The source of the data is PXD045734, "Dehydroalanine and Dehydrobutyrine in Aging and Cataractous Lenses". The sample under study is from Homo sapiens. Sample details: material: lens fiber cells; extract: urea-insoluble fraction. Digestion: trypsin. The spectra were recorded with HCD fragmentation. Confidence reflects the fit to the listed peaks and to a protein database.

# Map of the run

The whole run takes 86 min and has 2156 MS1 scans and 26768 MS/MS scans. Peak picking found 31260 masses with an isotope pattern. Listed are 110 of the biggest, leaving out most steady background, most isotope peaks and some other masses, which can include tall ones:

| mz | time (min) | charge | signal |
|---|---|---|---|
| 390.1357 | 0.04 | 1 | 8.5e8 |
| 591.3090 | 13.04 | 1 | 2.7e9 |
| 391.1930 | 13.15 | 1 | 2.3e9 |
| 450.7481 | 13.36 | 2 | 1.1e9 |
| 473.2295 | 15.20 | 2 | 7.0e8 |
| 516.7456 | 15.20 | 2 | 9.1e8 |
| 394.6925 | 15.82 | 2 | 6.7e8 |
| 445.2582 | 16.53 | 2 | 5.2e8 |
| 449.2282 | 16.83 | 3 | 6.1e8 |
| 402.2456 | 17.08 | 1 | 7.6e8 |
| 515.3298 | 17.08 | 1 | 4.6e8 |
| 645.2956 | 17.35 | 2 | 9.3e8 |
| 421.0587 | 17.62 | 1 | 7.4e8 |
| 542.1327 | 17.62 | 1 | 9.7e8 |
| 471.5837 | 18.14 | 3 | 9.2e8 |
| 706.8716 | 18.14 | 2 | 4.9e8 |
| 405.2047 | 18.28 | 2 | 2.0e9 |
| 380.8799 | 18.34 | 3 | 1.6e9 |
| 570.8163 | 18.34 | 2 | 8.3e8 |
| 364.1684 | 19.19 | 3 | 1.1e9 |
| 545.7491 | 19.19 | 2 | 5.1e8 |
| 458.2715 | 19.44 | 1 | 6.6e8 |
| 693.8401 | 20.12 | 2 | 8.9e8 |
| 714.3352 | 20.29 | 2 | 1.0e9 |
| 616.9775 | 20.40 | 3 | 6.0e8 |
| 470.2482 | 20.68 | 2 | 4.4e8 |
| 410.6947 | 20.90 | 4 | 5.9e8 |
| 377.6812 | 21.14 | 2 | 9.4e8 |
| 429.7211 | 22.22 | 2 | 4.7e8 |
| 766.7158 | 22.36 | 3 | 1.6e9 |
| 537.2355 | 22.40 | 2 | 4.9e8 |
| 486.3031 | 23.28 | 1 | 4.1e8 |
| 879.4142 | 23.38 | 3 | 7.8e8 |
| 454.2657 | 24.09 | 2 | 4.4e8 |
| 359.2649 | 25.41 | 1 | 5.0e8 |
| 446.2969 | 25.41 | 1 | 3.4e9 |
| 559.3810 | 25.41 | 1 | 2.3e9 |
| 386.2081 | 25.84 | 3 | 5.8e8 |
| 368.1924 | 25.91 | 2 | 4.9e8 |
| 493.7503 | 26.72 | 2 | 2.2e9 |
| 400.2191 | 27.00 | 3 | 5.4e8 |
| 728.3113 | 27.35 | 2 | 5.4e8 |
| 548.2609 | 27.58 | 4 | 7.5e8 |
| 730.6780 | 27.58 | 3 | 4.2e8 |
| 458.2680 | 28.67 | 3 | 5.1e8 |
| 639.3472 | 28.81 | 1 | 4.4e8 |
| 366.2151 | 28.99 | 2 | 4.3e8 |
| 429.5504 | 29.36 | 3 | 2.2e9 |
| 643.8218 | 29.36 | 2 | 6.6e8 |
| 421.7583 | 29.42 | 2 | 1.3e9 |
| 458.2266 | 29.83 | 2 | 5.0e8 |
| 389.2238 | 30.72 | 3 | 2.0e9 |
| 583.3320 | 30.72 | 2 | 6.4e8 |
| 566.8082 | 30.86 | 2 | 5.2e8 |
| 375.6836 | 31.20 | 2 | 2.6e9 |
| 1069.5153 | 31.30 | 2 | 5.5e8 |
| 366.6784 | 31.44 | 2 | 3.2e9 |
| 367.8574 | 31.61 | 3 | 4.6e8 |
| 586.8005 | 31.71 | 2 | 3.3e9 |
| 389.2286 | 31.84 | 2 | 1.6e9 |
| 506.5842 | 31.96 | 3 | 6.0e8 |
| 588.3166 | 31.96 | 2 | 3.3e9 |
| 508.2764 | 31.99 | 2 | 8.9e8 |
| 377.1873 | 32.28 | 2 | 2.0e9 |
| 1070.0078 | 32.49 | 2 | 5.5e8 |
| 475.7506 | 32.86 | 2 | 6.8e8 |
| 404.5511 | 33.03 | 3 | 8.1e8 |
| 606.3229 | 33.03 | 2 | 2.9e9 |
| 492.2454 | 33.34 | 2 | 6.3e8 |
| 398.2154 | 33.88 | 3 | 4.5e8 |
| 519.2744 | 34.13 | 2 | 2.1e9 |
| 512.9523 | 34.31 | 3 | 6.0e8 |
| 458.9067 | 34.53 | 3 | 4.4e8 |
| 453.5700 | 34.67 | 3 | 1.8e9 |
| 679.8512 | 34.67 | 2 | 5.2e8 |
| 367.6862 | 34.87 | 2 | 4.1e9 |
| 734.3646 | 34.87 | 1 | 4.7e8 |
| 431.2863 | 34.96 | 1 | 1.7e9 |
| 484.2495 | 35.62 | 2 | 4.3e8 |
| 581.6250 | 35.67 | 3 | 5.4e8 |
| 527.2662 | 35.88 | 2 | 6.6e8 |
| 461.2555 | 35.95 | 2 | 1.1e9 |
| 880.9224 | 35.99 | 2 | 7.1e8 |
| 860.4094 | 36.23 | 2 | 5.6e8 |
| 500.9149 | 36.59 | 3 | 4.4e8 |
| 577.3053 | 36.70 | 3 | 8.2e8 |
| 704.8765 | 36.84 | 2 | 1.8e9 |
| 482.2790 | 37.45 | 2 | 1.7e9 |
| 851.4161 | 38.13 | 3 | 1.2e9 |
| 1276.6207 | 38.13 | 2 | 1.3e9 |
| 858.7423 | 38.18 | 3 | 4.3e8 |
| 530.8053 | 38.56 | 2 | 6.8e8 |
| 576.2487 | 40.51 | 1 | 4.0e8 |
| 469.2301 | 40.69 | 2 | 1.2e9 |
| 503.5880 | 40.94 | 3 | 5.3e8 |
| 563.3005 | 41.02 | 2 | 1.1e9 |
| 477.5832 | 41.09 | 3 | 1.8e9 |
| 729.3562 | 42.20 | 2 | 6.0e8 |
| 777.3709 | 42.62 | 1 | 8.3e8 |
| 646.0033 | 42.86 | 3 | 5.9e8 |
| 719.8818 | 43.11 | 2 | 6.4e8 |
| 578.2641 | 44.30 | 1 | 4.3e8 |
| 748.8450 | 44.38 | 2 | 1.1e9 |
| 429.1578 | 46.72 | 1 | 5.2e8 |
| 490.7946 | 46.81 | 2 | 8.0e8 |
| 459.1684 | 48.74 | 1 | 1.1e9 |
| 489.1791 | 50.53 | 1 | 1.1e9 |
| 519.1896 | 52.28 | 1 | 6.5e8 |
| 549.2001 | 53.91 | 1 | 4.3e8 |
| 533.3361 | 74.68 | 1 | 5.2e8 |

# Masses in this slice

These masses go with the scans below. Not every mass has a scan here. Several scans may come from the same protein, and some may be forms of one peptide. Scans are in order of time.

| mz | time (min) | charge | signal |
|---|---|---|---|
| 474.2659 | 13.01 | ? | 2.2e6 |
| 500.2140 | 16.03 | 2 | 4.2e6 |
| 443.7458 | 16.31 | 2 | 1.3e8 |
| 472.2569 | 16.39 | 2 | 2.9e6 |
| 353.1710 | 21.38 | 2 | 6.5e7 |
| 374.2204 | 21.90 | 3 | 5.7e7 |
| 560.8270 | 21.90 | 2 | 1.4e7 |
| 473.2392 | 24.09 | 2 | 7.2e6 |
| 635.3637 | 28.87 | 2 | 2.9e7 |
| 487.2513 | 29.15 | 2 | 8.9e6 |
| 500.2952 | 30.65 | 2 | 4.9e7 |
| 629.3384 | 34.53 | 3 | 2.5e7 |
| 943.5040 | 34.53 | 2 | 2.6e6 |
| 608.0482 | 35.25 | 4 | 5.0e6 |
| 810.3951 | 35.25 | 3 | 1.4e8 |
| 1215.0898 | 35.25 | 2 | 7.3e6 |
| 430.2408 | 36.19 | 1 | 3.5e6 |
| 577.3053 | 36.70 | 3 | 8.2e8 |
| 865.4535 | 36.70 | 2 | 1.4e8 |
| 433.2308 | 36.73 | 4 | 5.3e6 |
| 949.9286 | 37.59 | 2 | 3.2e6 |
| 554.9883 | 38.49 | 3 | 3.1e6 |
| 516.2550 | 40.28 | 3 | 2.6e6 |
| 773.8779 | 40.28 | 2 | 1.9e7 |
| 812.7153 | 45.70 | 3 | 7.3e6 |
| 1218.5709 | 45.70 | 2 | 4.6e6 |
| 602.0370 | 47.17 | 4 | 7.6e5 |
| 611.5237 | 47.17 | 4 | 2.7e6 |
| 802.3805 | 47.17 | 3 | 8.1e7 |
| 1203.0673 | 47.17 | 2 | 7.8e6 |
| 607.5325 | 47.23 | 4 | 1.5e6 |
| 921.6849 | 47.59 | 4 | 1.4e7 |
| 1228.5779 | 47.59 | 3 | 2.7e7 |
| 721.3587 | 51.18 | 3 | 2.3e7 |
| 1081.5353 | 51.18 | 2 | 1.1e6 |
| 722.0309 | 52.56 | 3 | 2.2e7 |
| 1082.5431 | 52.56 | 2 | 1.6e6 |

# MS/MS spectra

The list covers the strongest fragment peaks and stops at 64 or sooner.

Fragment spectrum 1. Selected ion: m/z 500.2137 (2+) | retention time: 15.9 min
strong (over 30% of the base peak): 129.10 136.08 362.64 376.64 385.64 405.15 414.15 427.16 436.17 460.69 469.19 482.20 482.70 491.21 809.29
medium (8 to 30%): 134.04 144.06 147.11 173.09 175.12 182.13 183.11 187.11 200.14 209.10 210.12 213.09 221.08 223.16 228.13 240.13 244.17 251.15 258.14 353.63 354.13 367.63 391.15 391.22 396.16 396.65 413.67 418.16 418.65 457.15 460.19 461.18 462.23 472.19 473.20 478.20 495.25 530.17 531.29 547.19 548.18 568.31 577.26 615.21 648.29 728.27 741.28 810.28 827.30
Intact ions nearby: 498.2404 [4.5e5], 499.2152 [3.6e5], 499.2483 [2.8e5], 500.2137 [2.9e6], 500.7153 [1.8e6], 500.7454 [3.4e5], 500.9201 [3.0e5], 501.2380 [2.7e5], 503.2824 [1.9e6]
Peaks accounted for: 129.10 -> y1-18, 136.08 -> imm. Y, 147.11 -> y1, 200.14 -> a2, 210.12 -> b2-18, 228.13 -> b2, 367.63 -> b6-18^2+, 376.64 -> b6^2+, 418.16 -> b7-18^2+, 418.65 -> b7-17^2+, 427.16 -> b7^2+, 491.21 -> precursor-18^2+, 615.21 -> b5
Proposed sequence: QVYDAHTK with a calcium ion in place of two protons (+37.947 Da) (unlocalised)
Assignment confidence: 90%

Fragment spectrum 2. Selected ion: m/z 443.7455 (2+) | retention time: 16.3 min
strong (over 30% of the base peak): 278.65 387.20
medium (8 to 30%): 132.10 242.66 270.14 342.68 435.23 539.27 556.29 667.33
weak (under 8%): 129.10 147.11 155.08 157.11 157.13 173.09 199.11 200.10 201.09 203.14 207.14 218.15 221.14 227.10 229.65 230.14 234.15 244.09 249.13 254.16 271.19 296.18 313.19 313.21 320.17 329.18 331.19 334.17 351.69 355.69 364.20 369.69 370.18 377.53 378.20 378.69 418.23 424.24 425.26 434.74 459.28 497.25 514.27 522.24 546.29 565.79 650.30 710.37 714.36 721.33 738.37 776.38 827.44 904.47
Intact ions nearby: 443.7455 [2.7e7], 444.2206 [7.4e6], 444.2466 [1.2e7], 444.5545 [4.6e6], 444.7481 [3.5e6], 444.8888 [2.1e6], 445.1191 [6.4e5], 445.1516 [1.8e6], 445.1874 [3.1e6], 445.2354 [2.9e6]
Peaks accounted for: 132.10 -> y1, 200.10 -> int(QA), 203.14 -> y2, 244.09 -> int(QD), 270.14 -> b4-17^2+, 278.65 -> b4^2+, 296.18 -> b2-17, 313.19 -> y3-18, 313.21 -> b2, 331.19 -> y3, 334.17 -> b5-17^2+, 342.68 -> b5^2+, 369.69 -> b6-17^2+, 378.20 -> b6^2+, 424.24 -> b3-17, 434.74 -> precursor-18^2+, 435.23 -> precursor-17^2+, 539.27 -> b4-17, 556.29 -> b4, 667.33 -> b5-17, 738.37 -> b6-17
Proposed sequence: RRQDQAI
Assignment confidence: 60%
Next best: other (40%)
Probably co-isolated: AEPEKTEGAAEAK [z=3] - 147.11 -> y1, 201.09 -> b2, 218.15 -> y2, 418.23 -> y4, 546.29 -> y6, 776.38 -> y8, 904.47 -> y9

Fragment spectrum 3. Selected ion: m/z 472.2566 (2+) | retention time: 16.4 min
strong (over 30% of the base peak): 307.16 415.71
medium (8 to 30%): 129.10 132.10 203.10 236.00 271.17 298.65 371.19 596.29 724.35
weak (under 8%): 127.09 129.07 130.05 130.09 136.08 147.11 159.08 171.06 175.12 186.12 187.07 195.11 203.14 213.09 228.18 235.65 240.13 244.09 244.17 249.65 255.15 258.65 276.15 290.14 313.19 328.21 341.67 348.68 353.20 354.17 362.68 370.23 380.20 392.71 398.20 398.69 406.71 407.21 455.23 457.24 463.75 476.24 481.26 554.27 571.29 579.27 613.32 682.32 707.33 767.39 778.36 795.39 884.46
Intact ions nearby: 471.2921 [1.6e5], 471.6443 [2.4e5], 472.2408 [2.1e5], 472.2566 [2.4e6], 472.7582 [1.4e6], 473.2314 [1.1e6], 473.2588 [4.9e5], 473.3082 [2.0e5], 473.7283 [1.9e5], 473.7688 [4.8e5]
Peaks accounted for: 132.10 -> y1, 203.14 -> y2, 244.09 -> int(QD), 298.65 -> b4-17^2+, 307.16 -> b4^2+, 313.19 -> y3-18, 353.20 -> b2-17, 362.68 -> b5-17^2+, 370.23 -> b2, 371.19 -> b5^2+, 398.20 -> b6-17^2+, 406.71 -> b6^2+, 407.21 -> b6^2+ 13C, 463.75 -> precursor-17^2+, 481.26 -> b3-17, 596.29 -> b4-17, 613.32 -> b4, 724.35 -> b5-17, 795.39 -> b6-17
Proposed sequence: [Carbamidomethyl]-RRQDQAI
Assignment confidence: 35%
Next best: other (65%)

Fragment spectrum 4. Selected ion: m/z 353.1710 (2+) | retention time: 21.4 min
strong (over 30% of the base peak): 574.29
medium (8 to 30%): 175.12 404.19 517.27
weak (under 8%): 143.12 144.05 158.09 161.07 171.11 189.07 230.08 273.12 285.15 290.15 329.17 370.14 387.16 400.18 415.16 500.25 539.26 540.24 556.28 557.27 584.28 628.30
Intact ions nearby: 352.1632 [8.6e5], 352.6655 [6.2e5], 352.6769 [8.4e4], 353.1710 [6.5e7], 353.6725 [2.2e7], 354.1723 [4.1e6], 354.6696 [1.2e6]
Peaks accounted for: 158.09 -> y1-17, 161.07 -> a2, 175.12 -> y1, 189.07 -> b2, 500.25 -> y5-17, 517.27 -> y5, 556.28 -> y6-18, 557.27 -> y6-17, 574.29 -> y6
Proposed sequence: MGASSPR
Assignment confidence: 80%
Next best: other (20%)

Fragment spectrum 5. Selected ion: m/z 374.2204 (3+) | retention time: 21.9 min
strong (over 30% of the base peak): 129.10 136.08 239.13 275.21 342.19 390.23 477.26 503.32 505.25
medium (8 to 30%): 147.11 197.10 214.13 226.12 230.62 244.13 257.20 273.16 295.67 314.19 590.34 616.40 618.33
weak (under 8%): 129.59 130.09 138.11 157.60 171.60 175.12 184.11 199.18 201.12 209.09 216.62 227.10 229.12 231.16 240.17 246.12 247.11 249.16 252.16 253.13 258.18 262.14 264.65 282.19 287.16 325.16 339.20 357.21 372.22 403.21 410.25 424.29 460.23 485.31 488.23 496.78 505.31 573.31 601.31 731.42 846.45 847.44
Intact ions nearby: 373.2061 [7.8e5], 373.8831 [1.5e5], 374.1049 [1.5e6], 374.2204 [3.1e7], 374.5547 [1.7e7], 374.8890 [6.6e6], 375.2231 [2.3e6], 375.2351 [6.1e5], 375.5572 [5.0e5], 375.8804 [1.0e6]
Peaks accounted for: 129.10 -> y1-18, 129.59 -> y2-17^2+, 130.09 -> y1-17, 136.08 -> imm. Y, 138.11 -> y2^2+, 147.11 -> y1, 171.60 -> b3^2+, 197.10 -> b2-17, 201.12 -> int(LD-28), 214.13 -> b2, 229.12 -> int(LD), 244.13 -> int(DK), 252.16 -> y4^2+, 253.13 -> b4^2+, 257.20 -> y2-18, 258.18 -> y2-17, 275.21 -> y2, 314.19 -> a3, 325.16 -> b3-17, 342.19 -> b3, 357.21 -> b6-18^2+, 372.22 -> y3-18, 390.23 -> y3, 477.26 -> a4, 485.31 -> y4-18, 488.23 -> b4-17, 503.32 -> y4, 505.25 -> b4, 590.34 -> a5, 601.31 -> b5-17, 616.40 -> y5, 618.33 -> b5, 731.42 -> b6, 846.45 -> b7
Proposed sequence: GRQYLLDKK
Assignment confidence: 99%

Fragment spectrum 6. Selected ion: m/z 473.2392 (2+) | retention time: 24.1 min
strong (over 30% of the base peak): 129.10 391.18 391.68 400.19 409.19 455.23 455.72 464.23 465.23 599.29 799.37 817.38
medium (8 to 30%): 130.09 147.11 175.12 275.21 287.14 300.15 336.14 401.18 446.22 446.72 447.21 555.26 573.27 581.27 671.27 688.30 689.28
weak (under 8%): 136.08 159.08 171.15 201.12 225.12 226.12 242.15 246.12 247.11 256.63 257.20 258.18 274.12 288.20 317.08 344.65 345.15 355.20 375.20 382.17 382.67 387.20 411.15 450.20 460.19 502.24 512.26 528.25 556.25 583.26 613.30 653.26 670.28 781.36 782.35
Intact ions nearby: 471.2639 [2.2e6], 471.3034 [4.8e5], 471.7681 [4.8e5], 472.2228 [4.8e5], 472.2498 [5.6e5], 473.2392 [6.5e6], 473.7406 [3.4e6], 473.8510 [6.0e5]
Peaks accounted for: no ion series assigned
Proposed sequence: unknown

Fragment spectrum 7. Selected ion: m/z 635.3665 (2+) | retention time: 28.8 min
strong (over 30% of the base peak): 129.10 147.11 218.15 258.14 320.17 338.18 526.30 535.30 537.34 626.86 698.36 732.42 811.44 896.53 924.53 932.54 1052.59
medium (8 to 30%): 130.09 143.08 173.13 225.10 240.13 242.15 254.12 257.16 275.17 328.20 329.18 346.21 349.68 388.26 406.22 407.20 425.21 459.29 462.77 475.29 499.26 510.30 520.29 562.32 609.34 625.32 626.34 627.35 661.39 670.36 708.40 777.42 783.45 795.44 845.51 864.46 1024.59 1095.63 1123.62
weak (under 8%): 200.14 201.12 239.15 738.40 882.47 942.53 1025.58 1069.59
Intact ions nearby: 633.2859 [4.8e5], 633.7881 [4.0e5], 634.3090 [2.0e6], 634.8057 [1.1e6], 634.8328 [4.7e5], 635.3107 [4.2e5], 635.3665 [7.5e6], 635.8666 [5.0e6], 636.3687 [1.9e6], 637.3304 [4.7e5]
Peaks accounted for: 129.10 -> y1-18, 130.09 -> y1-17, 147.11 -> y1, 200.14 -> y2-18, 201.12 -> y2-17, 218.15 -> y2, 242.15 -> int(LQ), 254.12 -> b2-17, 328.20 -> y3-18, 329.18 -> y3-17, 346.21 -> y3, 349.68 -> b7^2+, 406.22 -> b8^2+, 459.29 -> y4, 462.77 -> b9^2+, 499.26 -> b4, 562.32 -> b11^2+, 626.86 -> precursor-17^2+, 670.36 -> a7, 698.36 -> b7, 783.45 -> a8, 811.44 -> b8, 896.53 -> a9, 924.53 -> b9, 1024.59 -> a10, 1052.59 -> b10, 1095.63 -> a11, 1123.62 -> b11
Proposed sequence: NRVEAGALLQAK
Assignment confidence: 95%
Probably co-isolated: SLHSIAVSSIQK [z=2] - 275.17 -> y2, 338.18 -> b3, 388.26 -> y3, 425.21 -> b4, 475.29 -> y4, 609.34 -> b6, 661.39 -> y6, 708.40 -> b7, 732.42 -> y7, 795.44 -> b8, 845.51 -> y8, 882.47 -> b9, 932.54 -> y9, 1069.59 -> y10

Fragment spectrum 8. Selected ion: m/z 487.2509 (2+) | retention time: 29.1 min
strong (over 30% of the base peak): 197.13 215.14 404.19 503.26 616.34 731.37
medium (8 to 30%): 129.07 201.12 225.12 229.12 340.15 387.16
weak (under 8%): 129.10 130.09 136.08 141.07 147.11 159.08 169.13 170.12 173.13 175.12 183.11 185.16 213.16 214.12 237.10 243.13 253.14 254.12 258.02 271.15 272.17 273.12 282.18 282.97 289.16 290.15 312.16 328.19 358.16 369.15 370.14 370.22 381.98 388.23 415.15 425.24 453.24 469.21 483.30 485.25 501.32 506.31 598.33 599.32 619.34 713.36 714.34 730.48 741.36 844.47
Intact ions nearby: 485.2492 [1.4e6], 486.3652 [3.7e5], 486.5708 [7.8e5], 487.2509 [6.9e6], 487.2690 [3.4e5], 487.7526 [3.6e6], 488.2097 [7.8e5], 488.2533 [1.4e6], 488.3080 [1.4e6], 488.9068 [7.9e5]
Peaks accounted for: 185.16 -> int(LV-28), 201.12 -> int(ID-28), 213.16 -> int(LV), 214.12 -> int(VN), 215.14 -> a2, 225.12 -> b2-18, 229.12 -> int(ID), 243.13 -> b2, 271.15 -> int(NR), 273.12 -> y2-17, 290.15 -> y2, 328.19 -> int(DLV), 340.15 -> b3-18, 358.16 -> b3, 370.22 -> int(VNR), 387.16 -> y3-17, 404.19 -> y3, 453.24 -> b4-18, 483.30 -> int(LVNR), 485.25 -> y4-18, 503.26 -> y4, 598.33 -> y5-18, 616.34 -> y5, 713.36 -> y6-18, 714.34 -> y6-17, 731.37 -> y6
Proposed sequence: EIDLVNRD
Assignment confidence: 99%

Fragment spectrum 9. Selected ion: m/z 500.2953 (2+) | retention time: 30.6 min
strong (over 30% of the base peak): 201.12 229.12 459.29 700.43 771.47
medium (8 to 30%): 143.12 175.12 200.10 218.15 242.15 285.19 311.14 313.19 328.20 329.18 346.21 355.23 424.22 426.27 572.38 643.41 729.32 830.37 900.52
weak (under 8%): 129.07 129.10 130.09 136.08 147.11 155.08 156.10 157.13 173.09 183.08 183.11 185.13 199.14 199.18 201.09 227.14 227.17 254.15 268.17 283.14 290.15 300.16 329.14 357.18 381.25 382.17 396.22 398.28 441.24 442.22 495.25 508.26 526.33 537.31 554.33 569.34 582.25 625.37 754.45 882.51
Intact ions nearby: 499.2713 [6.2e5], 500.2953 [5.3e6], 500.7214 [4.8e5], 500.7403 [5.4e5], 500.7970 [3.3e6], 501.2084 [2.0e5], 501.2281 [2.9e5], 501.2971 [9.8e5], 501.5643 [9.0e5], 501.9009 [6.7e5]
Compared with scan 7, the neutral mass is about 270.14 Da lighter. Shared peaks include that scan's y1, y2, y3 and y4. Shifted by that mass: that scan's b4 to 229.12 (b2 here).
Peaks accounted for: 129.07 -> int(AG), 129.10 -> y1-18, 130.09 -> y1-17, 147.11 -> y1, 157.13 -> int(AL-28), 173.09 -> int(EA-28), 183.08 -> int(EA-18), 185.13 -> int(AL), 199.18 -> int(LL-28), 200.10 -> int(QA), 201.09 -> int(EA), 201.12 -> a2, 218.15 -> y2, 227.17 -> int(LL), 229.12 -> b2, 242.15 -> int(LQ), 300.16 -> b3, 313.19 -> int(LQA), 328.20 -> y3-18, 329.14 -> int(EAGA), 329.18 -> y3-17, 346.21 -> y3, 355.23 -> int(LLQ), 357.18 -> b4, 426.27 -> int(ALLQ), 459.29 -> y4, 572.38 -> y5, 643.41 -> y6, 700.43 -> y7, 754.45 -> y8-17, 771.47 -> y8, 882.51 -> y9-18, 900.52 -> y9
Proposed sequence: VEAGALLQAK
Assignment confidence: 99%

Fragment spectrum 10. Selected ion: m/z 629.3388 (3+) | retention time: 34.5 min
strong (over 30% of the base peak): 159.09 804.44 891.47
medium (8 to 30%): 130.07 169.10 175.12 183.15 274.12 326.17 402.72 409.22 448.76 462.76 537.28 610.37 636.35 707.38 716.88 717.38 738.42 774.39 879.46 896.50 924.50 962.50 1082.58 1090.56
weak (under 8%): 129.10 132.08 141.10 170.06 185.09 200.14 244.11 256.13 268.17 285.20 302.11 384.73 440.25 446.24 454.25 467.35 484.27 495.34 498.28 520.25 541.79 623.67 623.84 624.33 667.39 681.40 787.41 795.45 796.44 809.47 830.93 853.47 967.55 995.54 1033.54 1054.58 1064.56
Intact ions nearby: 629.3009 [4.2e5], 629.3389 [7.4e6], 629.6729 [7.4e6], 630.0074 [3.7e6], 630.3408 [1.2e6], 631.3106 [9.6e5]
Peaks accounted for: 141.10 -> int(PA-28), 159.09 -> imm. W, 169.10 -> int(PA), 175.12 -> y1, 185.09 -> int(SP), 244.11 -> int(WG), 256.13 -> int(ASP), 268.17 -> int(PAV), 274.12 -> int(DW-28), 285.20 -> b2, 302.11 -> int(DW), 326.17 -> int(PID), 402.72 -> y7^2+, 409.22 -> y3, 446.24 -> y8^2+, 462.76 -> b8^2+, 467.35 -> a4, 495.34 -> b4, 498.28 -> b9^2+, 520.25 -> y4-17, 537.28 -> y4, 541.79 -> b10^2+, 610.37 -> b5, 623.67 -> precursor-17^3+, 636.35 -> y5, 707.38 -> y6, 787.41 -> y7-17, 796.44 -> b6, 804.44 -> y7, 853.47 -> b7, 891.47 -> y8, 924.50 -> b8, 962.50 -> y9, 967.55 -> a9, 995.54 -> b9, 1033.54 -> y10, 1054.58 -> a10, 1064.56 -> b10-18, 1082.58 -> b10, 1090.56 -> y11
Proposed sequence: RKPIDWGAASPAVQSFR
Assignment confidence: 99%

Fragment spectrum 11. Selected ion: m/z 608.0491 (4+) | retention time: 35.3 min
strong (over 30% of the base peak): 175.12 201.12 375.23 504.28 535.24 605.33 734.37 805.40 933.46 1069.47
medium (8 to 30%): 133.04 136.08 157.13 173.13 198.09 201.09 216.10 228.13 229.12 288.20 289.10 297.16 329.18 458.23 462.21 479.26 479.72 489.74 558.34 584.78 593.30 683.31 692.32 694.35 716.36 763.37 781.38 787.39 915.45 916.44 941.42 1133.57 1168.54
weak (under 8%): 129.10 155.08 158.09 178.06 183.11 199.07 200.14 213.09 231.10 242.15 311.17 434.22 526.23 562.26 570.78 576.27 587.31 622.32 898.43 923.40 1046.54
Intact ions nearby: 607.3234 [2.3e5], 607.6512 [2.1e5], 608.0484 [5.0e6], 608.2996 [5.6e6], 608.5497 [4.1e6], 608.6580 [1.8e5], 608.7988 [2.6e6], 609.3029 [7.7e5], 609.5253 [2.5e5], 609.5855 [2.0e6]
Peaks accounted for: 133.04 -> imm. C(cam), 158.09 -> y1-17, 175.12 -> y1, 198.09 -> int(NT-18), 200.14 -> int(QV-28), 201.09 -> int(AE), 201.12 -> a2, 213.09 -> int(ET-18), 216.10 -> int(NT), 228.13 -> int(QV), 229.12 -> b2, 231.10 -> int(ET), 242.15 -> int(LQ), 288.20 -> y2, 289.10 -> int(C[Carbamidomethyl]Q), 297.16 -> b5^2+, 311.17 -> int(QSL-18), 329.18 -> int(QSL), 375.23 -> y3, 458.23 -> y8-18^2+, 462.21 -> b8-18^2+, 479.26 -> b4, 504.28 -> y4, 526.23 -> b9-18^2+, 535.24 -> b9^2+, 584.78 -> b10^2+, 587.31 -> y5-18, 593.30 -> b5, 605.33 -> y5, 622.32 -> y11-18^2+, 683.31 -> b12-18^2+, 692.32 -> b12^2+, 694.35 -> b6, 716.36 -> y6-18, 734.37 -> y6, 763.37 -> b7-18, 781.38 -> b7, 787.39 -> y7-18, 805.40 -> y7, 915.45 -> y8-18, 916.44 -> y8-17, 923.40 -> b8-18, 933.46 -> y8, 941.42 -> b8, 1046.54 -> y9, 1069.47 -> b9, 1168.54 -> b10
Proposed sequence: VELHNTSC[Carbamidomethyl]QVQSLQAETESLR
Assignment confidence: 99%

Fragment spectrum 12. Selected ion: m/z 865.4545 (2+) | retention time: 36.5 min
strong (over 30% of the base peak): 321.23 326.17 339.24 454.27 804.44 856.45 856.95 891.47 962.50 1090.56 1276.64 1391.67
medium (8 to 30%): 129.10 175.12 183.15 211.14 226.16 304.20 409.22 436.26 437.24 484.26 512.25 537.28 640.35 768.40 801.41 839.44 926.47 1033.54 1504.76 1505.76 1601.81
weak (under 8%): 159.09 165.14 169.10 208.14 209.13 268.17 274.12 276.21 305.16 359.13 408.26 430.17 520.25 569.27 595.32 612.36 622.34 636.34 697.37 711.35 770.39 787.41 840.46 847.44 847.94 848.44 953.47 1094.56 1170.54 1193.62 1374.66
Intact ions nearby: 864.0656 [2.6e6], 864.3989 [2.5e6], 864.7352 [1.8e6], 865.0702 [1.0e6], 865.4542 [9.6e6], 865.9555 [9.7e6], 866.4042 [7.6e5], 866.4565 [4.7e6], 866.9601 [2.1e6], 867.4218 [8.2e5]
Compared with scan 10, the neutral mass is about 156.10 Da lighter. Shared peaks include that scan's y3, y4, y5, y7, y8, y9, y10 and y11. Shifted by that mass: that scan's b4 to 339.24 (b3 here), b5 to 454.27 (b4 here), b6 to 640.35 (b5 here), b7 to 697.37 (b6 here), b8 to 768.40 (b7 here).
Peaks accounted for: 159.09 -> imm. W, 169.10 -> int(PA), 175.12 -> y1, 183.15 -> int(PI-28), 208.14 -> b2-18, 209.13 -> b2-17, 211.14 -> int(PI), 226.16 -> b2, 268.17 -> int(PAV), 305.16 -> y2-17, 321.23 -> b3-18, 326.17 -> int(PID), 339.24 -> b3, 359.13 -> int(DWG), 409.22 -> y3, 430.17 -> int(DWGA), 436.26 -> b4-18, 437.24 -> b4-17, 454.27 -> b4, 512.25 -> int(PIDW), 520.25 -> y4-17, 537.28 -> y4, 612.36 -> a5, 622.34 -> b5-18, 636.34 -> y5, 640.35 -> b5, 697.37 -> b6, 768.40 -> b7, 787.41 -> y7-17, 801.41 -> y15^2+, 804.44 -> y7, 839.44 -> b8, 856.45 -> precursor-18^2+, 856.95 -> precursor-17^2+, 891.47 -> y8, 926.47 -> b9, 962.50 -> y9, 1033.54 -> y10, 1090.56 -> y11, 1094.56 -> b11, 1193.62 -> b12, 1276.64 -> y12, 1391.67 -> y13, 1504.76 -> y14, 1505.76 -> y14 13C, 1601.81 -> y15
Proposed sequence: KPIDWGAASPAVQSFR
Assignment confidence: 99%

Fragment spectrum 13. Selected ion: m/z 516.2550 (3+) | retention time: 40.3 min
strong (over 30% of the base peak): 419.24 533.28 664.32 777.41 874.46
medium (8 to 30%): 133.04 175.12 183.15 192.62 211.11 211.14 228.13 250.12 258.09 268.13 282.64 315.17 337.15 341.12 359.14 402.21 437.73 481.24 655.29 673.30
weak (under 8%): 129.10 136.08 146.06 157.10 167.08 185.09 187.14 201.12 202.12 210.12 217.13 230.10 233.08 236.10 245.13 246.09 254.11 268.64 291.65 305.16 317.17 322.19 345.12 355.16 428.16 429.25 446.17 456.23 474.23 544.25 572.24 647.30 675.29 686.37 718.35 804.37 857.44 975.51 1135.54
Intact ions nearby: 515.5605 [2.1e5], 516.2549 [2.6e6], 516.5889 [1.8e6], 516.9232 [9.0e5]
Peaks accounted for: 133.04 -> imm. C(cam), 157.10 -> int(SP-28), 167.08 -> int(SP-18), 175.12 -> y1, 183.15 -> int(PL-28), 185.09 -> int(SP), 210.12 -> y3^2+, 211.11 -> b2-17, 211.14 -> int(PL), 217.13 -> int(PF-28), 228.13 -> b2, 230.10 -> int(PC[Carbamidomethyl]-28), 245.13 -> int(PF), 246.09 -> int(MN), 258.09 -> int(PC[Carbamidomethyl]), 305.16 -> y2-17, 315.17 -> b3, 322.19 -> y2, 345.12 -> int(SPC[Carbamidomethyl]), 359.14 -> int(PC[Carbamidomethyl]T), 402.21 -> y3-17, 419.24 -> y3, 437.73 -> y7^2+, 446.17 -> int(SPC[Carbamidomethyl]T), 456.23 -> int(PLMN), 533.28 -> y4, 647.30 -> y5-17, 655.29 -> b6-18, 664.32 -> y5, 673.30 -> b6, 777.41 -> y6, 857.44 -> y7-17, 874.46 -> y7, 975.51 -> y8, 1135.54 -> y9
Proposed sequence: VQSPC[Carbamidomethyl]TPLMNPFR
Assignment confidence: 99%

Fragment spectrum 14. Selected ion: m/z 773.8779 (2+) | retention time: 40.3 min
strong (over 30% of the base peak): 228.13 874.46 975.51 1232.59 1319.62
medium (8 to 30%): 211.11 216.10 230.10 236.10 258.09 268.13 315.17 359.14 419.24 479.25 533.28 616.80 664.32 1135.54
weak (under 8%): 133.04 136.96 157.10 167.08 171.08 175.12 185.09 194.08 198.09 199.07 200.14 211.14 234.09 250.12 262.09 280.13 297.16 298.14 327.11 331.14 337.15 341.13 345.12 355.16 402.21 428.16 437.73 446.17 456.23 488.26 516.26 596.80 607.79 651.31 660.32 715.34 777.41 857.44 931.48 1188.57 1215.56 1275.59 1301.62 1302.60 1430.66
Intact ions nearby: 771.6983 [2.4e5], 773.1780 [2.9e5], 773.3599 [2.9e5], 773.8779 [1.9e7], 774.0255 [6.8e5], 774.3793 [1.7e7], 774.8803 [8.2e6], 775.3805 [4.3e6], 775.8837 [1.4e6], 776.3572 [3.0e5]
Same neutral mass as scan 13, at another charge and at about the same time. Shared peaks include scan 13's y3, y4, y5, y6, y7, y7^2+, y8 and y9.
Peaks accounted for: 133.04 -> imm. C(cam), 157.10 -> int(SP-28), 167.08 -> int(SP-18), 175.12 -> y1, 185.09 -> int(SP), 198.09 -> int(QS-18), 200.14 -> a2, 211.11 -> b2-17, 211.14 -> int(PL), 216.10 -> int(QS), 228.13 -> b2, 230.10 -> int(PC[Carbamidomethyl]-28), 234.09 -> int(C[Carbamidomethyl]T-28), 258.09 -> int(PC[Carbamidomethyl]), 262.09 -> int(C[Carbamidomethyl]T), 297.16 -> b3-18, 298.14 -> b3-17, 315.17 -> b3, 327.11 -> int(SPC[Carbamidomethyl]-18), 341.13 -> int(PC[Carbamidomethyl]T-18), 345.12 -> int(SPC[Carbamidomethyl]), 359.14 -> int(PC[Carbamidomethyl]T), 402.21 -> y3-17, 419.24 -> y3, 437.73 -> y7^2+, 446.17 -> int(SPC[Carbamidomethyl]T), 456.23 -> int(PLMN), 479.25 -> y8-18^2+, 488.26 -> y8^2+, 516.26 -> y4-17, 533.28 -> y4, 607.79 -> y10-18^2+, 616.80 -> y10^2+, 651.31 -> y11-18^2+, 660.32 -> y11^2+, 664.32 -> y5, 715.34 -> y12-18^2+, 777.41 -> y6, 857.44 -> y7-17, 874.46 -> y7, 975.51 -> y8, 1135.54 -> y9, 1215.56 -> y10-17, 1232.59 -> y10, 1301.62 -> y11-18, 1302.60 -> y11-17, 1319.62 -> y11, 1430.66 -> y12-17
Proposed sequence: VQSPC[Carbamidomethyl]TPLMNPFR
Assignment confidence: 99%

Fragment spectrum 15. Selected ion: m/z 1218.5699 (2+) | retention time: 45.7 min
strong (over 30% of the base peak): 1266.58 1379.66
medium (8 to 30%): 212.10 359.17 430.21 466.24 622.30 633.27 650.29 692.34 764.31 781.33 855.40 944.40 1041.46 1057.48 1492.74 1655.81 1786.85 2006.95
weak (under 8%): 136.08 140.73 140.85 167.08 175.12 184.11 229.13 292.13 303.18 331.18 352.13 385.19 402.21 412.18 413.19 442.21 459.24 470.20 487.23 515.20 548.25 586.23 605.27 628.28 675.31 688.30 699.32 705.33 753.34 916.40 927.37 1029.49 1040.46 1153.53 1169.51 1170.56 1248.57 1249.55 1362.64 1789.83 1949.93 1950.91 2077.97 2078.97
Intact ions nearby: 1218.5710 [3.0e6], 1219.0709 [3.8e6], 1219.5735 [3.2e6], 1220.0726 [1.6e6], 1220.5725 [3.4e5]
Peaks accounted for: 136.08 -> imm. Y, 175.12 -> y1, 184.11 -> a2, 212.10 -> b2, 292.13 -> int(YQ), 303.18 -> y2, 331.18 -> a3, 352.13 -> int(GYM), 359.17 -> b3, 402.21 -> a4, 412.18 -> int(PQGE), 413.19 -> b4-17, 430.21 -> b4, 459.24 -> a5, 466.24 -> y3, 470.20 -> b5-17, 487.23 -> b5, 515.20 -> int(GYMY), 622.30 -> a6, 633.27 -> b6-17, 650.29 -> b6, 675.31 -> y5-17, 692.34 -> y5, 753.34 -> a7, 764.31 -> b7-17, 781.33 -> b7, 855.40 -> y6, 916.40 -> a8, 927.37 -> b8-17, 944.40 -> b8, 1029.49 -> a9, 1040.46 -> b9-17, 1041.46 -> y8, 1057.48 -> b9, 1169.51 -> y9, 1170.56 -> b10, 1248.57 -> y10-18, 1249.55 -> y10-17, 1266.58 -> y10, 1362.64 -> y11-17, 1379.66 -> y11, 1492.74 -> y12, 1655.81 -> y13, 1786.85 -> y14, 1949.93 -> y15, 2006.95 -> y16, 2077.97 -> y17, 2078.97 -> y17 13C
Proposed sequence: PNFAGYMYILPQGEYPEYQR
Assignment confidence: 95%

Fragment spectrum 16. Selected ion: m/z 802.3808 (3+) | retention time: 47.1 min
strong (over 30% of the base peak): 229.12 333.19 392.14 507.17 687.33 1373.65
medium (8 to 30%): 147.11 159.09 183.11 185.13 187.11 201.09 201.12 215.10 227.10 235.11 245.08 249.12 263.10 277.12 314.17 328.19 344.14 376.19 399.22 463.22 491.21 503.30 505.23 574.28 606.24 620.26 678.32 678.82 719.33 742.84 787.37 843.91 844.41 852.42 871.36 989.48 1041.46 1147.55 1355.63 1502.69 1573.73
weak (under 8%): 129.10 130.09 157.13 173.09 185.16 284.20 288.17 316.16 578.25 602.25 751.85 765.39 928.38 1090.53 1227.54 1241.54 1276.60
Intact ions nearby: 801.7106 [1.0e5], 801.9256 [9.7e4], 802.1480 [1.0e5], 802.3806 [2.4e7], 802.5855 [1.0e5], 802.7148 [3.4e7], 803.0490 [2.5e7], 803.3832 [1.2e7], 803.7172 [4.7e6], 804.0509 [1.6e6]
Peaks accounted for: 129.10 -> y1-18, 130.09 -> y1-17, 147.11 -> y1, 157.13 -> int(IA-28), 159.09 -> imm. W, 173.09 -> int(AE-28), 185.13 -> int(IA), 187.11 -> int(DV-28), 201.09 -> int(AE), 201.12 -> a2, 215.10 -> int(DV), 227.10 -> int(EP), 229.12 -> b2, 235.11 -> int(SF), 245.08 -> int(ED), 249.12 -> int(FE-28), 263.10 -> int(DF), 277.12 -> int(FE), 284.20 -> int(VIA), 314.17 -> int(IAE), 316.16 -> y2-17, 328.19 -> int(DVI), 333.19 -> y2, 344.14 -> int(EDV), 376.19 -> b3, 392.14 -> int(DFE), 399.22 -> int(DVIA), 491.21 -> int(FEDV), 503.30 -> y4, 505.23 -> b4, 507.17 -> int(DFED), 574.28 -> y10^2+, 602.25 -> b5-18, 620.26 -> b5, 678.32 -> y12-18^2+, 678.82 -> y12-18^2+ 13C, 687.33 -> y12^2+, 719.33 -> b6, 742.84 -> y13-18^2+, 751.85 -> y13^2+, 765.39 -> y6, 787.37 -> y14^2+, 843.91 -> y15^2+, 844.41 -> y15^2+ 13C, 852.42 -> y7, 989.48 -> y8, 1090.53 -> y9, 1147.55 -> y10, 1276.60 -> y11, 1355.63 -> y12-18, 1373.65 -> y12, 1502.69 -> y13, 1573.73 -> y14
Proposed sequence: IDFEDVIAEPEGTHSFDGIWK
Assignment confidence: 99%

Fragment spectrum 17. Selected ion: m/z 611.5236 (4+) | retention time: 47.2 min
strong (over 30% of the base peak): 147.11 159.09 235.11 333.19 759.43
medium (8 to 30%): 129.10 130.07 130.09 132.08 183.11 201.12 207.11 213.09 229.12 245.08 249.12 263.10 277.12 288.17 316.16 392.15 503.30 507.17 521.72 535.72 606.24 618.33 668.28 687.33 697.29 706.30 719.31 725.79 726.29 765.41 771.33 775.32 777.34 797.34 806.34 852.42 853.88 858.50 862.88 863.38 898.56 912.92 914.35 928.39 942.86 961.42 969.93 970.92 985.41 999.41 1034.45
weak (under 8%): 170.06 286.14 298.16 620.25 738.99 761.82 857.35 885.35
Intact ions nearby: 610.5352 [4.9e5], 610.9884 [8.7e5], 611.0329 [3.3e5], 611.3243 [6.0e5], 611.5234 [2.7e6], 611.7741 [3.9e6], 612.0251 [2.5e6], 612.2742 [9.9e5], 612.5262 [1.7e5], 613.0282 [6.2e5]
Compared with scan 16, the neutral mass is about 37.94 Da heavier. Recurring here: scan 16's b2, b5, y1, y2, y4, y7 and y12^2+. Shifted by that mass, divided by the ion's charge: scan 16's y14^2+ to 806.34, y15^2+ to 862.88.
Peaks accounted for: 129.10 -> y1-18, 130.09 -> y1-17, 147.11 -> y1, 159.09 -> imm. W, 201.12 -> a2, 207.11 -> int(SF-28), 229.12 -> b2, 235.11 -> int(SF), 245.08 -> int(ED), 249.12 -> int(FE-28), 263.10 -> int(DF), 277.12 -> int(FE), 286.14 -> int(DGI), 316.16 -> y2-17, 333.19 -> y2, 392.15 -> int(DFE), 503.30 -> y4, 507.17 -> int(DFED), 618.33 -> y5, 620.25 -> b5, 687.33 -> y12^2+, 738.99 -> y19^3+, 761.82 -> y13-18^2+, 777.34 -> y20^3+, 797.34 -> y14-18^2+, 806.34 -> y14^2+, 852.42 -> y7, 853.88 -> y15-18^2+, 862.88 -> y15^2+, 863.38 -> y15^2+ 13C, 961.42 -> y17-17^2+, 969.93 -> y17^2+, 999.41 -> b18^2+, 1034.45 -> y18^2+
Proposed sequence: IDFEDVIAEPEGTHSFDGIWK with a calcium ion in place of two protons (+37.947 Da); the site is not settled
Assignment confidence: 90%

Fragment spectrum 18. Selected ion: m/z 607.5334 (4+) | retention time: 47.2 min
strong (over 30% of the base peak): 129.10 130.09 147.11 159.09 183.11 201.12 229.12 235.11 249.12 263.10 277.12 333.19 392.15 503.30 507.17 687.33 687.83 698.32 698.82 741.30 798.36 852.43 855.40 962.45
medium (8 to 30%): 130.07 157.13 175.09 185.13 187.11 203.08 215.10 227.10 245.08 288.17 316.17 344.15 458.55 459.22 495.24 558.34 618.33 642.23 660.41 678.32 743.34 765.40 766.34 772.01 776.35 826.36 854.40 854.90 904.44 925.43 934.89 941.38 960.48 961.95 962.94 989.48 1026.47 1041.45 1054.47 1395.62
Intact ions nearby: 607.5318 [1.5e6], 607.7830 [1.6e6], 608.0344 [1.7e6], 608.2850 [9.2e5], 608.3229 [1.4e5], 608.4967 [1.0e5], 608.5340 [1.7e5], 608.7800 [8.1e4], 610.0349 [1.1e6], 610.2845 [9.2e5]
Compared with scan 16, the neutral mass is about 21.98 Da heavier. Recurring here: scan 16's b2, y1, y2, y4, y6, y7, y8 and y12^2+. Shifted by that mass, divided by the ion's charge: that scan's y14^2+ to 798.36, y15^2+ to 854.90.
Peaks accounted for: 129.10 -> y1-18, 130.09 -> y1-17, 147.11 -> y1, 157.13 -> int(IA-28), 159.09 -> imm. W, 185.13 -> int(IA), 187.11 -> int(DV-28), 201.12 -> a2, 215.10 -> int(DV), 227.10 -> int(PE), 229.12 -> b2, 235.11 -> int(SF), 245.08 -> int(ED), 249.12 -> int(FE-28), 263.10 -> int(DF), 277.12 -> int(FE), 316.17 -> y2-17, 333.19 -> y2, 344.15 -> int(EDV), 392.15 -> int(DFE), 458.55 -> y12^3+, 495.24 -> y8^2+, 503.30 -> y4, 507.17 -> int(DFED), 618.33 -> y5, 678.32 -> y12-18^2+, 687.33 -> y12^2+, 687.83 -> y12^2+ 13C, 765.40 -> y6, 772.01 -> y20^3+, 798.36 -> y14^2+, 852.43 -> y7, 854.90 -> y15^2+, 855.40 -> y15^2+ 13C, 904.44 -> y16^2+, 961.95 -> y17^2+, 962.45 -> y17^2+ 13C, 989.48 -> y8, 1026.47 -> y18^2+, 1054.47 -> b9
Proposed sequence: IDFEDVIAEPEGTHSFDGIWK with a sodium ion in place of a proton (+21.982 Da) (unlocalised)
Assignment confidence: 90%

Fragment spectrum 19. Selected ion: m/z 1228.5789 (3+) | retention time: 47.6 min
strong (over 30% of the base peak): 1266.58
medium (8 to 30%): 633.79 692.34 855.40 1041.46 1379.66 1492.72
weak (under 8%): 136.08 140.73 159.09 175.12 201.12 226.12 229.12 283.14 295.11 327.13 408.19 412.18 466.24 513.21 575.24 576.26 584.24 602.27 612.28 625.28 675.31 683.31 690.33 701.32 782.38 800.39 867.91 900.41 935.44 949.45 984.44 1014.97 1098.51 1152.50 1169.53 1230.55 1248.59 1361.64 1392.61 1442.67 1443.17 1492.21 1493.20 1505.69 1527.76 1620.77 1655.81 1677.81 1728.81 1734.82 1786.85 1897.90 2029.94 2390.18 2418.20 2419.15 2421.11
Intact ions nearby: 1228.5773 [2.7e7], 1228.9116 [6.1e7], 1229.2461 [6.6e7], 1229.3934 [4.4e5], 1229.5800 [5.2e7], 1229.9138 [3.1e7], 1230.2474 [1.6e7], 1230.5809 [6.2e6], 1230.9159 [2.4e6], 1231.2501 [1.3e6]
Relative to scan 15, this peptide measures about 1247.59 Da heavier. Recurring here: scan 15's y5, y6, y8, y9, y10, y11, y13 and y14. Shifted by that mass: scan 15's b4 to 1677.81 (b15 here), b5 to 1734.82 (b16 here), b6 to 1897.90 (b17 here).
Peaks accounted for: 136.08 -> imm. Y, 159.09 -> imm. W, 175.12 -> y1, 201.12 -> a2, 226.12 -> int(PQ), 229.12 -> b2, 283.14 -> int(PQG), 295.11 -> int(YM), 408.19 -> int(MYI), 412.18 -> int(PQGE), 466.24 -> y3, 575.24 -> int(PQGEY), 576.26 -> y9-18^2+, 612.28 -> b6-18, 625.28 -> y10-17^2+, 633.79 -> y10^2+, 675.31 -> y5-17, 683.31 -> b7-18, 690.33 -> y11^2+, 692.34 -> y5, 701.32 -> b7, 782.38 -> b8-18, 800.39 -> b8, 855.40 -> y6, 867.91 -> b16^2+, 949.45 -> b17^2+, 984.44 -> y7, 1014.97 -> b18^2+, 1041.46 -> y8, 1152.50 -> y9-17, 1169.53 -> y9, 1248.59 -> b11, 1266.58 -> y10, 1361.64 -> y11-18, 1379.66 -> y11, 1442.67 -> y23^2+, 1443.17 -> y23^2+ 13C, 1492.21 -> y24^2+, 1620.77 -> y26^2+, 1655.81 -> y13, 1677.81 -> b15, 1734.82 -> b16, 1786.85 -> y14, 1897.90 -> b17
Proposed sequence: VEGGTWAVYERPNFAGYMYILPQGEYPEYQR
Assignment confidence: 99%

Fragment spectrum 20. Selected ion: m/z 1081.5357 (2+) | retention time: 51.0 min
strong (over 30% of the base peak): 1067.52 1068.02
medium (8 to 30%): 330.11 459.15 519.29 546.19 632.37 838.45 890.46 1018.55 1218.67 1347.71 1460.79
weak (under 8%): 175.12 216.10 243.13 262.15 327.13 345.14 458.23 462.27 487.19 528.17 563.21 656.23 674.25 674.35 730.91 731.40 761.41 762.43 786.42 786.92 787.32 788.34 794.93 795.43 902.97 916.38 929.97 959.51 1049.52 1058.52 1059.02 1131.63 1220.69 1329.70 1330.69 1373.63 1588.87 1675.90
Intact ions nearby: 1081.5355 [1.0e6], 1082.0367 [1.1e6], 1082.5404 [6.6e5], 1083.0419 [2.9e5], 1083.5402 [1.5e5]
Peaks accounted for: 175.12 -> y1, 262.15 -> y2, 327.13 -> int(ESQ-18), 345.14 -> int(ESQ), 458.23 -> int(LESQ), 462.27 -> y4, 487.19 -> b4, 519.29 -> y5, 632.37 -> y6, 674.35 -> y12^2+, 730.91 -> y13^2+, 761.41 -> y7, 786.42 -> y14-17^2+, 786.92 -> y14-17^2+ 13C, 794.93 -> y14^2+, 838.45 -> y15^2+, 890.46 -> y8, 902.97 -> y16^2+, 959.51 -> y17^2+, 1018.55 -> y9, 1131.63 -> y10, 1218.67 -> y11, 1329.70 -> y12-18, 1330.69 -> y12-17, 1347.71 -> y12, 1460.79 -> y13, 1675.90 -> y15
Proposed sequence: M[Oxidation]D[Dehydrated]LESQIESLKEELGSLSR
Assignment confidence: 90%

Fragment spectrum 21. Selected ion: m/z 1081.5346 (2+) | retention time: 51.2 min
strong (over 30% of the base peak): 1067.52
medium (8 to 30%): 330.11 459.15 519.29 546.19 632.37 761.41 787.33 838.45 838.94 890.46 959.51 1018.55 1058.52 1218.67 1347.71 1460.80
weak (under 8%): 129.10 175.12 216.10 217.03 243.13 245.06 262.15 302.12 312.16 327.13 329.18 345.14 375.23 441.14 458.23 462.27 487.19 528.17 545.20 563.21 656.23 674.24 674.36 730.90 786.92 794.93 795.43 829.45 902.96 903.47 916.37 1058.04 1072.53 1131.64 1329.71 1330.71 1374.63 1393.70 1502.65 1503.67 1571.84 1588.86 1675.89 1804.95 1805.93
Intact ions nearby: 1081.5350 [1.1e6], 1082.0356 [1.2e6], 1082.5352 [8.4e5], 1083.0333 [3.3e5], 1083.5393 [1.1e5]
Same precursor as scan 20 and at about the same time. Shared peaks include scan 20's y12^2+, y13, y13^2+, y14^2+, y15, y15^2+, y16^2+ and y17^2+.
Peaks accounted for: 175.12 -> y1, 216.10 -> int(SQ), 243.13 -> int(LE), 245.06 -> b2, 262.15 -> y2, 327.13 -> int(ESQ-18), 329.18 -> int(SQI), 345.14 -> int(ESQ), 375.23 -> y3, 458.23 -> int(LESQ), 462.27 -> y4, 487.19 -> b4, 519.29 -> y5, 632.37 -> y6, 674.36 -> y12^2+, 730.90 -> y13^2+, 761.41 -> y7, 794.93 -> y14^2+, 795.43 -> y14^2+ 13C, 829.45 -> y15-18^2+, 838.45 -> y15^2+, 838.94 -> y15^2+ 13C, 890.46 -> y8, 902.96 -> y16^2+, 959.51 -> y17^2+, 1018.55 -> y9, 1072.53 -> precursor-18^2+, 1131.64 -> y10, 1218.67 -> y11, 1329.71 -> y12-18, 1330.71 -> y12-18 13C, 1347.71 -> y12, 1460.80 -> y13, 1571.84 -> y14-17, 1588.86 -> y14, 1675.89 -> y15
Proposed sequence: M[Oxidation]D[Dehydrated]LESQIESLKEELGSLSR
Assignment confidence: 90%

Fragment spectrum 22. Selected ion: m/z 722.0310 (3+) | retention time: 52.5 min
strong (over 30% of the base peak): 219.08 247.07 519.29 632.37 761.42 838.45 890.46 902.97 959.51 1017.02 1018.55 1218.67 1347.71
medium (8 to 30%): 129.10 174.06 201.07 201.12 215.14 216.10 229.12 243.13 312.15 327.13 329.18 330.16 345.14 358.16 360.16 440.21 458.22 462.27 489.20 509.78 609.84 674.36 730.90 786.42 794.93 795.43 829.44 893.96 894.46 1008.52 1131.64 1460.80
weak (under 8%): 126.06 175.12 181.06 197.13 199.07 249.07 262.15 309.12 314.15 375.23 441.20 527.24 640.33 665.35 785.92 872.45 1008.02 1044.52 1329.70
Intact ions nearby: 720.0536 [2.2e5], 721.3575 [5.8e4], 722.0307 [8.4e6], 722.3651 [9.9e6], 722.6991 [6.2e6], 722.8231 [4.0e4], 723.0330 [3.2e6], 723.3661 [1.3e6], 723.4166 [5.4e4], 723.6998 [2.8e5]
Relative to scan 20, the neutral mass is about 2.01 Da heavier. Shared peaks include scan 20's y12, y12^2+, y13, y13^2+, y14^2+, y15^2+, y16^2+ and y17^2+. Moved by the same mass: scan 20's b4 to 489.20.
Peaks accounted for: 175.12 -> y1, 201.12 -> int(SL), 215.14 -> int(LE-28), 216.10 -> int(SQ), 219.08 -> a2, 229.12 -> int(DL), 243.13 -> int(LE), 247.07 -> b2, 262.15 -> y2, 312.15 -> int(LES-18), 327.13 -> int(ESQ-18), 329.18 -> int(SQI), 330.16 -> int(LES), 345.14 -> int(ESQ), 358.16 -> int(DLE), 360.16 -> b3, 375.23 -> y3, 462.27 -> y4, 489.20 -> b4, 509.78 -> y9^2+, 519.29 -> y5, 609.84 -> y11^2+, 632.37 -> y6, 665.35 -> y12-18^2+, 674.36 -> y12^2+, 730.90 -> y13^2+, 761.42 -> y7, 785.92 -> y14-18^2+, 786.42 -> y14-17^2+, 794.93 -> y14^2+, 795.43 -> y14^2+ 13C, 829.44 -> y15-18^2+, 838.45 -> y15^2+, 872.45 -> y8-18, 890.46 -> y8, 893.96 -> y16-18^2+, 894.46 -> y16-17^2+, 902.97 -> y16^2+, 959.51 -> y17^2+, 1008.02 -> y18-18^2+, 1008.52 -> y18-17^2+, 1017.02 -> y18^2+, 1018.55 -> y9, 1131.64 -> y10, 1218.67 -> y11, 1329.70 -> y12-18, 1347.71 -> y12, 1460.80 -> y13
Proposed sequence: MDLESQIESLKEELGSLSR
Assignment confidence: 99%

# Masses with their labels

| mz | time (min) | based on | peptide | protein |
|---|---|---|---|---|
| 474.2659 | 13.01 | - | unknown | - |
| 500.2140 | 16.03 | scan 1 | QVYDAHTK with a calcium ion in place of two protons (+37.947 Da); the site is not settled | CAV1 |
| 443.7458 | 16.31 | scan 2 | RRQDQAI (uncertain) | TMEM114, if the peptide is right |
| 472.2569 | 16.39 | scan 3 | [Carbamidomethyl]-RRQDQAI (only a guess) | TMEM114, if the peptide is right |
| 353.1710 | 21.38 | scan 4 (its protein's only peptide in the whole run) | MGASSPR (uncertain) | CR1, if the peptide is right (rests on one peptide) |
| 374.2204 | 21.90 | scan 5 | GRQYLLDKK | CRYGS |
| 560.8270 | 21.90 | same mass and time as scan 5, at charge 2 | GRQYLLDKK | CRYGS |
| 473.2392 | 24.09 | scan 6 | unknown | - |
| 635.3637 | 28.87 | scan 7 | NRVEAGALLQAK | BFSP2 |
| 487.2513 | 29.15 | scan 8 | EIDLVNRD | CAV1 (or a close relative) |
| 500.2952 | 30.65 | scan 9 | VEAGALLQAK | BFSP2 |
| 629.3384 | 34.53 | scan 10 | RKPIDWGAASPAVQSFR | CRYGS |
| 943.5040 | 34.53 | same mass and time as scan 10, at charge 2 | RKPIDWGAASPAVQSFR | CRYGS |
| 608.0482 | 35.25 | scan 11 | VELHNTSC[Carbamidomethyl]QVQSLQAETESLR | BFSP2 |
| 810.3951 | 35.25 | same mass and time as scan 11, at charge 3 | VELHNTSC[Carbamidomethyl]QVQSLQAETESLR | BFSP2 |
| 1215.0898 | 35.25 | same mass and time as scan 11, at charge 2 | VELHNTSC[Carbamidomethyl]QVQSLQAETESLR | BFSP2 |
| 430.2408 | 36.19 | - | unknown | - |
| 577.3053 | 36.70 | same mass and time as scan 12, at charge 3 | KPIDWGAASPAVQSFR | CRYGS |
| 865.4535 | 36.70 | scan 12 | KPIDWGAASPAVQSFR | CRYGS |
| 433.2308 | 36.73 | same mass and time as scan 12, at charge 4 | KPIDWGAASPAVQSFR | CRYGS |
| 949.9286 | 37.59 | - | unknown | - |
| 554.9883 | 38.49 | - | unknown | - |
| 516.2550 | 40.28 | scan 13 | VQSPC[Carbamidomethyl]TPLMNPFR | TMEM114 |
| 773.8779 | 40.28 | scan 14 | VQSPC[Carbamidomethyl]TPLMNPFR | TMEM114 |
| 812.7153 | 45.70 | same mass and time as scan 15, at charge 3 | PNFAGYMYILPQGEYPEYQR | CRYGS |
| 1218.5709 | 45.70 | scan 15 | PNFAGYMYILPQGEYPEYQR | CRYGS |
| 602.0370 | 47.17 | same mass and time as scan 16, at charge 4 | IDFEDVIAEPEGTHSFDGIWK | CAV1 |
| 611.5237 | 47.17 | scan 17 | IDFEDVIAEPEGTHSFDGIWK + a calcium ion in place of two protons (+37.947 Da) (site open) | CAV1 |
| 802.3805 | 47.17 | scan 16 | IDFEDVIAEPEGTHSFDGIWK | CAV1 |
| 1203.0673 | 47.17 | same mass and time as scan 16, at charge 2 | IDFEDVIAEPEGTHSFDGIWK | CAV1 |
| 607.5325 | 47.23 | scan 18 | IDFEDVIAEPEGTHSFDGIWK + a sodium ion in place of a proton (+21.982 Da) (site open) | CAV1 |
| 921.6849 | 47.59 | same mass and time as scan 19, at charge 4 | VEGGTWAVYERPNFAGYMYILPQGEYPEYQR | CRYGS |
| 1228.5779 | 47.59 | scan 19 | VEGGTWAVYERPNFAGYMYILPQGEYPEYQR | CRYGS |
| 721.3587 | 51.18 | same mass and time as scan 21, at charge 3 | M[Oxidation]D[Dehydrated]LESQIESLKEELGSLSR | BFSP2 |
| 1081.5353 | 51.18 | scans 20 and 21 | M[Oxidation]D[Dehydrated]LESQIESLKEELGSLSR | BFSP2 |
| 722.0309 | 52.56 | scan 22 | MDLESQIESLKEELGSLSR | BFSP2 |
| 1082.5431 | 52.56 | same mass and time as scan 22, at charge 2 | MDLESQIESLKEELGSLSR | BFSP2 |

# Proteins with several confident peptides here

- Scans 1, 8, 16, 17 and 18: 3 peptides of Caveolin-1 (CAV1, Q03135). These scans cover residues 40-55 and 66-86 of its 178 residues. 1 of the peptides could also come from a close relative.
- Scans 5, 10, 12, 15 and 19: 5 peptides of Gamma-crystallin S (CRYGS, P22914). These scans cover residues 42-72, 147-155 and 158-174 of its 178 residues.
- Scans 7, 9, 11, 20, 21 and 22: 4 peptides of Phakinin (BFSP2, Q13515). These scans cover residues 221-239, 286-297 and 319-339 of its 415 residues.